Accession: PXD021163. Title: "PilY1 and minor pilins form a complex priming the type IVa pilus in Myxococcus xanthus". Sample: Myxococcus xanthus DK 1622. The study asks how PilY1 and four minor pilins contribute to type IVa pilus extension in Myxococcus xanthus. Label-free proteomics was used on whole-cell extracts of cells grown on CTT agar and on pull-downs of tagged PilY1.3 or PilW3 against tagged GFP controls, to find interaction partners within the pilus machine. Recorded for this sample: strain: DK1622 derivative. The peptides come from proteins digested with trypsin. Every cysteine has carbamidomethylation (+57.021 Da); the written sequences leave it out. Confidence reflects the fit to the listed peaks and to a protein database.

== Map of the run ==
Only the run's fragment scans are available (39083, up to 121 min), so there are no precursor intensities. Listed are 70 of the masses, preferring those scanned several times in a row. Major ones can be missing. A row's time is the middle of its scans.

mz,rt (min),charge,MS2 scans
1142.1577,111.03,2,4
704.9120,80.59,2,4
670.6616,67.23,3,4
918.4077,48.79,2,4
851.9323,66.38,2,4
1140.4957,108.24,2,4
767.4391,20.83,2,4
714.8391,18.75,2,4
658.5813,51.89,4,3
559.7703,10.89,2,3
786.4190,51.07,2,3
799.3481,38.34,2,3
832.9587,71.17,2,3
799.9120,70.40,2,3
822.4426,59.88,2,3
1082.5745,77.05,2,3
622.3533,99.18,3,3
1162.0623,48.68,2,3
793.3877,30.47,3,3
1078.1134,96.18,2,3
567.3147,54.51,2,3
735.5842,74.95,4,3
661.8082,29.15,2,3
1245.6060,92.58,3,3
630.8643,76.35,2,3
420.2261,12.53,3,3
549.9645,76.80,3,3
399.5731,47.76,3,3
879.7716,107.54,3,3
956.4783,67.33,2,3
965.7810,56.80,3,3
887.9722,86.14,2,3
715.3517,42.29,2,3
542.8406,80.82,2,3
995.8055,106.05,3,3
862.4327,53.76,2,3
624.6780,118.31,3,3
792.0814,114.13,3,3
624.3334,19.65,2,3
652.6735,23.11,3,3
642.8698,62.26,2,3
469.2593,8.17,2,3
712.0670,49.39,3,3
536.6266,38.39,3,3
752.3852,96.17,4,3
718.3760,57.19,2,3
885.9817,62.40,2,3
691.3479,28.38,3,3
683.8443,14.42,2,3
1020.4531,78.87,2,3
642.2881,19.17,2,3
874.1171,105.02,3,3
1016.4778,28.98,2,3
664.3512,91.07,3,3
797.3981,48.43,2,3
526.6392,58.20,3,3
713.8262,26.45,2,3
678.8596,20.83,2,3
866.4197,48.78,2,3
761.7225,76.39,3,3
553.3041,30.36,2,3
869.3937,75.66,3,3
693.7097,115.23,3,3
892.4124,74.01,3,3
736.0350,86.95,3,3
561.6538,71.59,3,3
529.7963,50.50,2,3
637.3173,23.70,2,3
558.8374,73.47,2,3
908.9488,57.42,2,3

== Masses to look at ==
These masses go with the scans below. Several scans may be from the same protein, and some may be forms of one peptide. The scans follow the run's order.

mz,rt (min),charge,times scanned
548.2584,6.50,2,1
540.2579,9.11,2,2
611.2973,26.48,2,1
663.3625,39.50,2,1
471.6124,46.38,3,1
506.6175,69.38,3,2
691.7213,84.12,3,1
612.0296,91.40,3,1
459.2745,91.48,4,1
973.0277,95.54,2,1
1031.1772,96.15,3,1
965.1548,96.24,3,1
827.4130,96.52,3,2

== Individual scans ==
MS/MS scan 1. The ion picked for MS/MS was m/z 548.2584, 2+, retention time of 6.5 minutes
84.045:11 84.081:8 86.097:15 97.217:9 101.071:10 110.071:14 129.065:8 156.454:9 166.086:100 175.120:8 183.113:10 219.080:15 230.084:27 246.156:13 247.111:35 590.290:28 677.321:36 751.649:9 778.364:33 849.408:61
Peak annotations: 84.045 -> imm. E-H2O | 101.071 -> int GA-CO | 129.065 -> int GA | 175.120 -> y1 | 183.113 -> b2-CH4SO | 219.080 -> int M(+15.99)A | 246.156 -> y2 | 247.111 -> b2 | 590.290 -> y6 | 677.321 -> y7 | 778.364 -> y8 | 849.408 -> y9
Interpretation: VM(+15.99)ATSGASEAR
Confidence: 0.99
From: histidine kinase (MXAN_3290, Q1D784)

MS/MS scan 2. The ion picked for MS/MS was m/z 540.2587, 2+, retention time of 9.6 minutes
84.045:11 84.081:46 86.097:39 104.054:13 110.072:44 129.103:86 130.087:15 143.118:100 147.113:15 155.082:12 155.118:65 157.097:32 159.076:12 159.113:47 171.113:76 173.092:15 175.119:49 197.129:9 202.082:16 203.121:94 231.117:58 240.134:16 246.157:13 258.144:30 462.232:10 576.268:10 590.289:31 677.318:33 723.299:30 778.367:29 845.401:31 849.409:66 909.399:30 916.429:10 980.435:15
Compared with scan 1, this peptide measures about 16.00 Da lighter. Recurring here: scan 1's y1, y2, y6, y7, y8 and y9. Shifted by that mass: scan 1's b2 to 231.117.
Peak annotations: 84.045 -> imm. E-H2O | 104.054 -> imm. M | 175.119 -> y1 | 203.121 -> a2 | 231.117 -> b2 | 246.157 -> y2 | 462.232 -> y4 | 590.289 -> y6 | 677.318 -> y7 | 778.367 -> y8 | 849.409 -> y9 | 980.435 -> y10
Interpretation: VMATSGASEAR
Confidence: 0.90
From: histidine kinase (MXAN_3290, Q1D784)

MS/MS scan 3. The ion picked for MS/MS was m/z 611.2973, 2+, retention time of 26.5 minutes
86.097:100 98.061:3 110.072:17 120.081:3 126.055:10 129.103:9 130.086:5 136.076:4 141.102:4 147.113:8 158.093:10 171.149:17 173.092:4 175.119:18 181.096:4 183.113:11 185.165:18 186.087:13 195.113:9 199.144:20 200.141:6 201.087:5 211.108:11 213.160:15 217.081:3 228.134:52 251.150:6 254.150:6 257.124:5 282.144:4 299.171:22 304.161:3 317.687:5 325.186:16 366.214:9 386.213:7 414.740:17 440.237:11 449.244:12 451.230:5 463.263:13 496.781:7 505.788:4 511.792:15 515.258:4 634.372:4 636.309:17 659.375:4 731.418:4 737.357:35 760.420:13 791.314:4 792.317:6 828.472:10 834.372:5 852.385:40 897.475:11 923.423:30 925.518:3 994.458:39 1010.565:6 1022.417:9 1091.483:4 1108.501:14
Peak annotations: 86.097 -> imm. L/I | 120.081 -> imm. F | 158.093 -> y1-NH3 | 175.119 -> y1 | 186.087 -> int NA | 200.141 -> a2 | 211.108 -> b2-NH3 | 217.081 -> int DT | 228.134 -> b2 | 257.124 -> int NAA | 282.144 -> b3-NH3 | 299.171 -> b3 | 304.161 -> y2 | 451.230 -> y3 | 636.309 -> y5 | 737.357 -> y6 | 834.372 -> y7-H2O | 852.385 -> y7 | 923.423 -> y8 | 994.458 -> y9 | 1091.483 -> y10-NH3 | 1108.501 -> y10
Interpretation: INAADTGQFER
Confidence: 0.99
From: FeS assembly protein SufB (sufB, Q1DD60)
Likely interfering peptide: VIIHTVEGQVK (2+, m/z 611.86): 147.113 -> y1 | 213.160 -> b2 | 659.375 -> y6 | 760.420 -> y7 | 897.475 -> y8 | 1010.565 -> y9

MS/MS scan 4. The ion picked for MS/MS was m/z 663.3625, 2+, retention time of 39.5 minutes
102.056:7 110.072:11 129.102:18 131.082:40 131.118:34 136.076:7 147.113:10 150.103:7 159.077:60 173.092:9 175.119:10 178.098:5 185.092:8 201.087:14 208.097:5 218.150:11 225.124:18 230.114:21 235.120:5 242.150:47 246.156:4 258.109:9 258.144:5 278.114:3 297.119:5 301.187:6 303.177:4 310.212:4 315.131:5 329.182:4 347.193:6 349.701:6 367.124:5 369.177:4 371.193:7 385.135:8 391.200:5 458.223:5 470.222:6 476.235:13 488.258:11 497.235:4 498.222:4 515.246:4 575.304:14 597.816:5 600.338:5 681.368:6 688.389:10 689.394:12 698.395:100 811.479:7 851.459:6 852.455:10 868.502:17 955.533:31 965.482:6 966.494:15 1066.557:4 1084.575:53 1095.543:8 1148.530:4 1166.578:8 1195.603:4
Peak annotations: 102.056 -> imm. E | 175.119 -> y1 | 225.124 -> b2-NH3 | 230.114 -> int QE-CO | 242.150 -> b2 | 258.109 -> int QE | 258.144 -> int SGL | 303.177 -> y2 | 349.701 -> y6 2+ | 371.193 -> b3 | 458.223 -> b4 | 488.258 -> y4 | 497.235 -> b5-H2O | 498.222 -> b5-NH3 | 515.246 -> b5 | 597.816 -> y11-H2O 2+ | 681.368 -> y6-NH3 | 698.395 -> y6 | 811.479 -> y7 | 868.502 -> y8 | 955.533 -> y9 | 1066.557 -> y10-H2O | 1084.575 -> y10 | 1195.603 -> y11-NH3
Interpretation: LQESGLPLGQQR
Confidence: 0.99
From: Probable transcriptional regulatory protein MXAN_4974 (MXAN_4974, Q1D2J3)

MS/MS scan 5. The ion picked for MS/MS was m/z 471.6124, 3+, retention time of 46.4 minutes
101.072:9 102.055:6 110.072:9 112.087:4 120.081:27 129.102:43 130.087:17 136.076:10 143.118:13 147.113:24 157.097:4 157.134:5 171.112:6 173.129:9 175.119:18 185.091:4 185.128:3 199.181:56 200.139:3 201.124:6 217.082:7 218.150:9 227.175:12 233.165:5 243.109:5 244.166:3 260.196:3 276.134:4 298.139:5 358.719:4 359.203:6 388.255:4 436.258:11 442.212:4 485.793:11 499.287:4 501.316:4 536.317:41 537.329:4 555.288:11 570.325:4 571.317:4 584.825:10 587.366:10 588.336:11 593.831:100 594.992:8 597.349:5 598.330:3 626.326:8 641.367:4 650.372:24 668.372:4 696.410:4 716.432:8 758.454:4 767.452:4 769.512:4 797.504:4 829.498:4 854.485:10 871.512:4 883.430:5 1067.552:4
Peak annotations: 112.087 -> imm. R-NH3 | 143.118 -> int AV-CO | 157.097 -> int PS-CO | 171.112 -> int AV | 173.129 -> int TV-CO | 175.119 -> y1 | 185.091 -> int PS | 199.181 -> a2 | 201.124 -> int TV | 217.082 -> int DT | 227.175 -> b2 | 359.203 -> y3 | 436.258 -> y8 2+ | 485.793 -> y9 2+ | 536.317 -> y10 2+ | 584.825 -> y11-H2O 2+ | 593.831 -> y11 2+ | 597.349 -> y5-NH3 | 641.367 -> y12-H2O 2+ | 650.372 -> y12 2+ | 696.410 -> y6-NH3 | 767.452 -> y7-NH3 | 854.485 -> y8-NH3 | 871.512 -> y8
Interpretation: LLDTVSAVVRPSR
Confidence: 0.99
From: histidine kinase (MXAN_3290, Q1D784)

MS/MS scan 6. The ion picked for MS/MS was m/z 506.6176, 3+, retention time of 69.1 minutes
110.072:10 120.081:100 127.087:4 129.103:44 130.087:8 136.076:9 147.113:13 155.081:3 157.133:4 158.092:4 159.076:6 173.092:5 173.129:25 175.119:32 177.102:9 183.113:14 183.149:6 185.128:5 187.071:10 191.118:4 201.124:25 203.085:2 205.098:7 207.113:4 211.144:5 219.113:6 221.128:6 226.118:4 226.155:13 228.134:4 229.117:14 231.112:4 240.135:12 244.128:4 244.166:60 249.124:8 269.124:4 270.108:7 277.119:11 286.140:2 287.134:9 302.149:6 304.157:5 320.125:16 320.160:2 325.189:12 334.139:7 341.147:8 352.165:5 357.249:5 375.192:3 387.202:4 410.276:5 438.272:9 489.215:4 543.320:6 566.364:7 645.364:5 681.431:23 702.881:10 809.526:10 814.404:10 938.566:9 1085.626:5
Peak annotations: 120.081 -> imm. F | 129.103 -> y1-H2O | 130.087 -> y1-NH3 | 147.113 -> y1 | 177.102 -> int GF-CO | 183.149 -> int PL-CO | 201.124 -> a2 | 205.098 -> int GF | 211.144 -> int PL | 226.155 -> y2-H2O | 228.134 -> int LN | 229.117 -> b2 | 244.166 -> y2 | 249.124 -> int FE-CO | 277.119 -> int FE | 286.140 -> b3 | 320.125 -> int DGF | 325.189 -> int PLN | 352.165 -> int GFF | 357.249 -> y3 | 438.272 -> int PLNL | 543.320 -> y9 2+ | 645.364 -> y11 2+ | 681.431 -> y6 | 702.881 -> y12 2+ | 809.526 -> y7 | 938.566 -> y8 | 1085.626 -> y9
Interpretation: IDGFFEKPLNLPK
Confidence: 0.99
From: histidine kinase (MXAN_3290, Q1D784)

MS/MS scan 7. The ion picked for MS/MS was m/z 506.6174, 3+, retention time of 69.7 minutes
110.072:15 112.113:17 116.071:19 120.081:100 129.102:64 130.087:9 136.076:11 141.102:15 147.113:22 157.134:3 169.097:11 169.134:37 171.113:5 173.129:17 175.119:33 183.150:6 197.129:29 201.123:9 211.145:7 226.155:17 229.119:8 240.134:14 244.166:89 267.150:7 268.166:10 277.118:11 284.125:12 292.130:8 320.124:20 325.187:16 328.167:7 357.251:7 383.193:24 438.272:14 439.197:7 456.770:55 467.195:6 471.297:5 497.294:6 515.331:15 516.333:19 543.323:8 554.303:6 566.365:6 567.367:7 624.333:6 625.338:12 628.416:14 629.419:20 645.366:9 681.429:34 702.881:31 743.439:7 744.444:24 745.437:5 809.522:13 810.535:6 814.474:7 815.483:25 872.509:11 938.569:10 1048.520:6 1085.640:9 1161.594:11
The same precursor as scan 6. The peaks in common include that scan's y3, y6, y7, y8, y9, y9 2+, y11 2+ and y12 2+.
Peak annotations: 120.081 -> imm. F | 129.102 -> y1-H2O | 130.087 -> y1-NH3 | 147.113 -> y1 | 201.123 -> a2 | 226.155 -> y2-H2O | 229.119 -> b2 | 244.166 -> y2 | 320.124 -> int DGF | 325.187 -> int PLN | 357.251 -> y3 | 438.272 -> int PLNL | 467.195 -> int DGFF | 471.297 -> y4 | 543.323 -> y9 2+ | 645.366 -> y11 2+ | 681.429 -> y6 | 702.881 -> y12 2+ | 809.522 -> y7 | 938.569 -> y8 | 1085.640 -> y9 | 1161.594 -> b10
Interpretation: IDGFFEKPLNLPK
Confidence: 0.99
From: histidine kinase (MXAN_3290, Q1D784)

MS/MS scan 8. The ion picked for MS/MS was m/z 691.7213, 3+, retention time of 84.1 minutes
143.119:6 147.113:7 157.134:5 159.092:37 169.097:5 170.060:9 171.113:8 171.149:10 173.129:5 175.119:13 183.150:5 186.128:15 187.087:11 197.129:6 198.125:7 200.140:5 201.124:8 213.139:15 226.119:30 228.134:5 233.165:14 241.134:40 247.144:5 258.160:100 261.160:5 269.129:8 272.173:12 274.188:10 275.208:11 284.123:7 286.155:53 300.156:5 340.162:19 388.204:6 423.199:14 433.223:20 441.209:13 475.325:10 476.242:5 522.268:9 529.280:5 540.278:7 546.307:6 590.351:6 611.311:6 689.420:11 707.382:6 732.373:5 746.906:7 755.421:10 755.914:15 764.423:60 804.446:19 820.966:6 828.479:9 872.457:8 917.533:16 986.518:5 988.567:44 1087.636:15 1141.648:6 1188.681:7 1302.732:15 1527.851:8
Peak annotations: 143.119 -> int VA-CO | 147.113 -> y1 | 159.092 -> imm. W | 171.113 -> int VA | 173.129 -> int TV-CO | 198.125 -> int PQ-CO | 201.124 -> int TV | 226.119 -> int PQ | 233.165 -> int FL-CO | 247.144 -> int VF | 258.160 -> a2 | 261.160 -> int FL | 275.208 -> y2 | 286.155 -> b2 | 300.156 -> int ALD | 340.162 -> int PQN | 433.223 -> b3 | 441.209 -> int PQNT | 475.325 -> y4 | 540.278 -> int PQNTV | 546.307 -> b4 | 590.351 -> y5 | 689.420 -> y6 | 707.382 -> y13-NH3 2+ | 755.421 -> y14-H2O 2+ | 755.914 -> y14-NH3 2+ | 764.423 -> y14 2+ | 804.446 -> y7 | 820.966 -> y15 2+ | 917.533 -> y8 | 986.518 -> b8 | 988.567 -> y9 | 1087.636 -> y10 | 1188.681 -> y11 | 1302.732 -> y12 | 1527.851 -> y14
Interpretation: WVFLPQNTVALDVDTVKK
Confidence: 0.99
From: Probable transcriptional regulatory protein MXAN_4974 (MXAN_4974, Q1D2J3)

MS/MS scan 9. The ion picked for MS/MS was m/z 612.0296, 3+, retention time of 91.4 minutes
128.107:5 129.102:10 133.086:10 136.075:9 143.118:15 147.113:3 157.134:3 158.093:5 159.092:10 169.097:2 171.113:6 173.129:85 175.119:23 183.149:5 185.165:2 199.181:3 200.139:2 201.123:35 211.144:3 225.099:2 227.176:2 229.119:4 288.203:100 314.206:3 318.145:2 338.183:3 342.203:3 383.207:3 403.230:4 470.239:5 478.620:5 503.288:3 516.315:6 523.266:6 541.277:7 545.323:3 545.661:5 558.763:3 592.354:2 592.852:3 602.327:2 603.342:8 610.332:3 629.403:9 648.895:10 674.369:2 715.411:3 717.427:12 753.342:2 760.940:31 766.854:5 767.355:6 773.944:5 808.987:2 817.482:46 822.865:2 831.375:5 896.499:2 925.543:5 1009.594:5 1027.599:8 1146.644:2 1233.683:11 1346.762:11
Peak annotations: 158.093 -> y1-NH3 | 169.097 -> int PA | 173.129 -> a2 | 175.119 -> y1 | 199.181 -> int IL-CO | 201.123 -> b2 | 225.099 -> int SH | 227.176 -> int IL | 229.119 -> int LD | 288.203 -> y2 | 314.206 -> b3 | 338.183 -> int LSH | 342.203 -> int LLD | 403.230 -> y3 | 516.315 -> y4 | 545.323 -> y14 3+ | 545.661 -> y14 3+ M+1 | 592.354 -> y10 2+ | 592.852 -> y10 2+ M+1 | 603.342 -> b11 2+ | 629.403 -> y5 | 648.895 -> y11 2+ | 717.427 -> y12 2+ | 760.940 -> y13 2+ | 773.944 -> b14 2+ | 817.482 -> y14 2+ | 1009.594 -> y9-H2O | 1027.599 -> y9
Interpretation: SILSHIRPAMVLLDLR
Confidence: 0.99
From: histidine kinase (MXAN_3290, Q1D784)

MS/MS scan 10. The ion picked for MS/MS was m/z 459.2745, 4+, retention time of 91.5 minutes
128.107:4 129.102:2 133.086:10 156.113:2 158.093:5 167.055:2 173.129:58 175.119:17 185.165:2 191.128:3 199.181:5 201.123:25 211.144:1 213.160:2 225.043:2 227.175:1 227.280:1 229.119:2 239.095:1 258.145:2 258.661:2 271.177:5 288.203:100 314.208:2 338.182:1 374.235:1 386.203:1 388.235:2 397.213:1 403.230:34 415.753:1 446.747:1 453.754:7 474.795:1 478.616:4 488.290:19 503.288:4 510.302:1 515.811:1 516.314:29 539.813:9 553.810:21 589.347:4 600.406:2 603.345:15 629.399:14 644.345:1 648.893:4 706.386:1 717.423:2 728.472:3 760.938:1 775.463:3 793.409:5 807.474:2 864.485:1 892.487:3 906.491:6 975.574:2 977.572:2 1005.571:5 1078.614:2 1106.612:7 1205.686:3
The same neutral mass as scan 9, in a different charge state and at about the same time. Shared peaks include scan 9's y1, y2, y3, y4, y5, y11 2+, y12 2+ and y13 2+.
Peak annotations: 158.093 -> y1-NH3 | 173.129 -> a2 | 175.119 -> y1 | 185.165 -> int VL-CO | 199.181 -> int IL-CO | 201.123 -> b2 | 213.160 -> int VL | 227.175 -> int IL | 229.119 -> int LD | 258.661 -> y4 2+ | 271.177 -> y2-NH3 | 288.203 -> y2 | 314.208 -> b3 | 338.182 -> int LSH | 386.203 -> y3-NH3 | 403.230 -> y3 | 478.616 -> y12 3+ | 488.290 -> b9 2+ | 516.314 -> y4 | 553.810 -> b10 2+ | 603.345 -> b11 2+ | 629.399 -> y5 | 648.893 -> y11 2+ | 717.423 -> y12 2+ | 728.472 -> y6 | 760.938 -> y13 2+ | 975.574 -> b9 | 1078.614 -> a10 | 1106.612 -> b10 | 1205.686 -> b11
Interpretation: SILSHIRPAMVLLDLR
Confidence: 0.99
From: histidine kinase (MXAN_3290, Q1D784)

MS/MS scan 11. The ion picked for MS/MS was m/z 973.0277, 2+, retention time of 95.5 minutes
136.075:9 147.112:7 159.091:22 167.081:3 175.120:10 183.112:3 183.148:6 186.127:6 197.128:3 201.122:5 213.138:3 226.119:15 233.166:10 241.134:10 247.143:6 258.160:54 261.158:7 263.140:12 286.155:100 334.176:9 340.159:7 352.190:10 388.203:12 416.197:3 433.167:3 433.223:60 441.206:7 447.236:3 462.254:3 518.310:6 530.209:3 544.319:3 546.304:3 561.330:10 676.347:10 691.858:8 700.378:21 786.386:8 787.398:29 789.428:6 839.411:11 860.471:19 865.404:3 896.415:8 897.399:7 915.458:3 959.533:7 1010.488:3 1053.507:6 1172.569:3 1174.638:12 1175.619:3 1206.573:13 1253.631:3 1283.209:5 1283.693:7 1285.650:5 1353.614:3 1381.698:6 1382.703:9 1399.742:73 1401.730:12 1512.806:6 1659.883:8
Relative to scan 8, the neutral mass is about 128.10 Da lighter. Shared peaks include that scan's b2, b3, b4 and y1. Moved by the same mass: scan 8's y5 to 462.254 (y4 here), y6 to 561.330 (y5 here), y7 to 676.347 (y6 here), y8 to 789.428 (y7 here), y9 to 860.471 (y8 here).
Peak annotations: 147.112 -> y1 | 159.091 -> imm. W | 183.112 -> int TV-H2O | 201.122 -> int TV | 226.119 -> int PQ | 233.166 -> int FL-CO | 247.143 -> int VF | 258.160 -> a2 | 261.158 -> int FL | 286.155 -> b2 | 340.159 -> int PQN | 433.223 -> b3 | 441.206 -> int PQNT | 462.254 -> y4 | 518.310 -> a4 | 546.304 -> b4 | 561.330 -> y5 | 676.347 -> y6 | 691.858 -> y13-NH3 2+ | 700.378 -> y13 2+ | 789.428 -> y7 | 860.471 -> y8 | 959.533 -> y9 | 1174.638 -> y11 | 1285.650 -> y12-NH3 | 1382.703 -> y13-NH3 | 1399.742 -> y13 | 1512.806 -> y14 | 1659.883 -> y15
Interpretation: WVFLPQNTVALDVDTVK
Confidence: 0.99
From: Probable transcriptional regulatory protein MXAN_4974 (MXAN_4974, Q1D2J3)

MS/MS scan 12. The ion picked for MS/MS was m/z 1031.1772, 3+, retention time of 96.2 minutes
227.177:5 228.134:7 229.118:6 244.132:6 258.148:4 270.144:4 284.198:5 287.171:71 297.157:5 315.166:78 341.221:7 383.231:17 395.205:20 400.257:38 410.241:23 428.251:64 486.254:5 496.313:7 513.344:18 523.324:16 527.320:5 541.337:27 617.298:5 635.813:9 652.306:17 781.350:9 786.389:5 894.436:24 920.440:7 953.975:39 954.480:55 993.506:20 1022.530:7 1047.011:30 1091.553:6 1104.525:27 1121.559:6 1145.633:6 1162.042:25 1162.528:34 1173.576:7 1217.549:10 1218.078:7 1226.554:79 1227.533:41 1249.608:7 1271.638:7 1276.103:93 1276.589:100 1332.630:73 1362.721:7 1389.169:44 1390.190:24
Peak annotations: 227.177 -> int IL | 228.134 -> int QV | 229.118 -> int VE | 284.198 -> int GIL | 287.171 -> a4 | 297.157 -> b4-H2O | 315.166 -> b4 | 341.221 -> int VLQ | 395.205 -> y3 | 400.257 -> a5 | 410.241 -> b5-H2O | 428.251 -> b5 | 513.344 -> a6 | 523.324 -> b6-H2O | 541.337 -> b6 | 652.306 -> y5 | 781.350 -> y6 | 894.436 -> y7 | 953.975 -> y15 2+ | 954.480 -> y15 2+ M+1 | 993.506 -> y8 | 1047.011 -> y17 2+ | 1104.525 -> y18 2+ | 1121.559 -> y9 | 1162.042 -> y19 2+ | 1217.549 -> y20-H2O 2+ | 1226.554 -> y20 2+ | 1249.608 -> y10 | 1276.103 -> y21 2+ | 1332.630 -> y22 2+ | 1362.721 -> y11 | 1389.169 -> y23 2+
Interpretation: SGGILLVEDDADCREVLQQVLEQEGYR
Confidence: 0.99
From: histidine kinase (MXAN_3290, Q1D784)

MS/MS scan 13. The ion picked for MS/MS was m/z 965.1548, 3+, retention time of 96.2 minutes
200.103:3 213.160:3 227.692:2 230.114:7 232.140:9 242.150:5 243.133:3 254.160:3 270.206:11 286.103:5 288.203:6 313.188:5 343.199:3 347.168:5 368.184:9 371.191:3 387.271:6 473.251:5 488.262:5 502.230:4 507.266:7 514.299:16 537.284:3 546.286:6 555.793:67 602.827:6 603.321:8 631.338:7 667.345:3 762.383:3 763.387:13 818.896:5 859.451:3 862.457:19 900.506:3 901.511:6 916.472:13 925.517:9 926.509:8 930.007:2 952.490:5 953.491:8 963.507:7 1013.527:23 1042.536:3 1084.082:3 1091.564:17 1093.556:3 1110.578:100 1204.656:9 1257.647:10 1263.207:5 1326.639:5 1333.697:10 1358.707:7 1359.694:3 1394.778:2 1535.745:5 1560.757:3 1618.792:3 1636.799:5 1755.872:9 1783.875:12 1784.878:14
Peak annotations: 200.103 -> int AAG | 213.160 -> int VI | 230.114 -> int TQ | 242.150 -> int QL | 243.133 -> int LE | 254.160 -> b2 | 288.203 -> y2 | 343.199 -> int TQL | 347.168 -> int AAGF | 371.191 -> int QLE | 387.271 -> y3 | 473.251 -> b9-H2O 2+ | 488.262 -> b4 | 507.266 -> y9 2+ | 537.284 -> b10-H2O 2+ | 546.286 -> b10 2+ | 555.793 -> y10 2+ | 602.827 -> b11 2+ | 631.338 -> y5 | 667.345 -> b12 2+ | 763.387 -> b7 | 818.896 -> b15 2+ | 859.451 -> y7 | 862.457 -> b8 | 916.472 -> y8 | 963.507 -> b9 | 1013.527 -> y9 | 1091.564 -> b10 | 1093.556 -> y10-NH3 | 1110.578 -> y10 | 1204.656 -> b11 | 1257.647 -> y11 | 1333.697 -> b12 | 1358.707 -> y12 | 1535.745 -> b14 | 1560.757 -> y14 | 1618.792 -> b15-H2O | 1636.799 -> b15 | 1755.872 -> a16 | 1783.875 -> b16 | 1784.878 -> y16-H2O
Interpretation: RPYAAGFVTQLESDTFPPGLDEDVIR
Confidence: 0.99
From: FeS assembly protein SufB (sufB, Q1DD60)

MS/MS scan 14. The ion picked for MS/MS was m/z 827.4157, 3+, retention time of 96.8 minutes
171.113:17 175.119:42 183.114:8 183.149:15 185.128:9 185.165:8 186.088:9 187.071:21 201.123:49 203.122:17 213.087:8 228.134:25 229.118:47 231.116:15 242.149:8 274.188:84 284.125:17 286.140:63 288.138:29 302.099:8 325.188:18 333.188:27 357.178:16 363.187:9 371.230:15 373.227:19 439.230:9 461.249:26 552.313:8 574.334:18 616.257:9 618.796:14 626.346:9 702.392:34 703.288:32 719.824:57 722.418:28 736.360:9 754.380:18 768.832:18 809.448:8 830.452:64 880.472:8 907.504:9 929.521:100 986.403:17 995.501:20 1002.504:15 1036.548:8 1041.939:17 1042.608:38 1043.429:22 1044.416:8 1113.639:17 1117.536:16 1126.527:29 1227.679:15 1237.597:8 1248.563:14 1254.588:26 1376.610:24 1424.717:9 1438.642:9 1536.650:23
Peak annotations: 175.119 -> y1 | 284.125 -> int PGE | 325.188 -> int PLN | 333.188 -> y3 | 461.249 -> y4 | 574.334 -> y5 | 616.257 -> b5 | 702.392 -> y6 | 703.288 -> b6 | 719.824 -> b14 2+ | 830.452 -> y7 | 880.472 -> y17-H2O 2+ | 929.521 -> y8 | 986.403 -> b9 | 1042.608 -> y9 | 1043.429 -> b10 | 1113.639 -> y10 | 1227.679 -> y11 | 1438.642 -> b14
Interpretation: MEAHFSPGEGPLNAIVQQIQSAR
Confidence: 0.99
From: phospholipase D (MXAN_2418, Q1D9N5)
Likely interfering peptide: LDQVGIPDFEAGAMENAGLITYR (3+, m/z 827.41): 229.118 -> b2 | 357.178 -> b3 | 439.230 -> y3 | 552.313 -> y4 | 722.418 -> y6 | 907.504 -> y8 | 1036.548 -> y9

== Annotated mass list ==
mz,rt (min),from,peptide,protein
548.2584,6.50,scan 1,VM(+15.99)ATSGASEAR,histidine kinase (Q1D784)
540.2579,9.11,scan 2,VMATSGASEAR,histidine kinase (Q1D784)
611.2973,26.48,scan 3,INAADTGQFER,sufB
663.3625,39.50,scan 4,LQESGLPLGQQR,MXAN_4974
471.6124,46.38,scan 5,LLDTVSAVVRPSR,histidine kinase (Q1D784)
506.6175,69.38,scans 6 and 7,IDGFFEKPLNLPK,histidine kinase (Q1D784)
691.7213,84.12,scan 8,WVFLPQNTVALDVDTVKK,MXAN_4974
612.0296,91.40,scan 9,SILSHIRPAMVLLDLR,histidine kinase (Q1D784)
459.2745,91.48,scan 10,SILSHIRPAMVLLDLR,histidine kinase (Q1D784)
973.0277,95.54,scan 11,WVFLPQNTVALDVDTVK,MXAN_4974
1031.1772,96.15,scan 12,SGGILLVEDDADCREVLQQVLEQEGYR,histidine kinase (Q1D784)
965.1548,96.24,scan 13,RPYAAGFVTQLESDTFPPGLDEDVIR,sufB
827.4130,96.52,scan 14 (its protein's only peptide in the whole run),MEAHFSPGEGPLNAIVQQIQSAR,phospholipase D (Q1D9N5) (rests on one peptide)

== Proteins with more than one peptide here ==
- Scans 1, 2, 5, 6, 7, 9, 10 and 12: 5 peptides of histidine kinase (MXAN_3290, Q1D784). These scans cover residues 401-454 and 499-524 of its 530 residues.
- Scans 3 and 13: 2 peptides of FeS assembly protein SufB (sufB, Q1DD60). These scans cover residues 12-37 and 210-220 of its 478 residues.
- Scans 4, 8 and 11: 3 peptides of Probable transcriptional regulatory protein MXAN_4974 (MXAN_4974, Q1D2J3). These scans cover residues 187-216 of its 249 residues.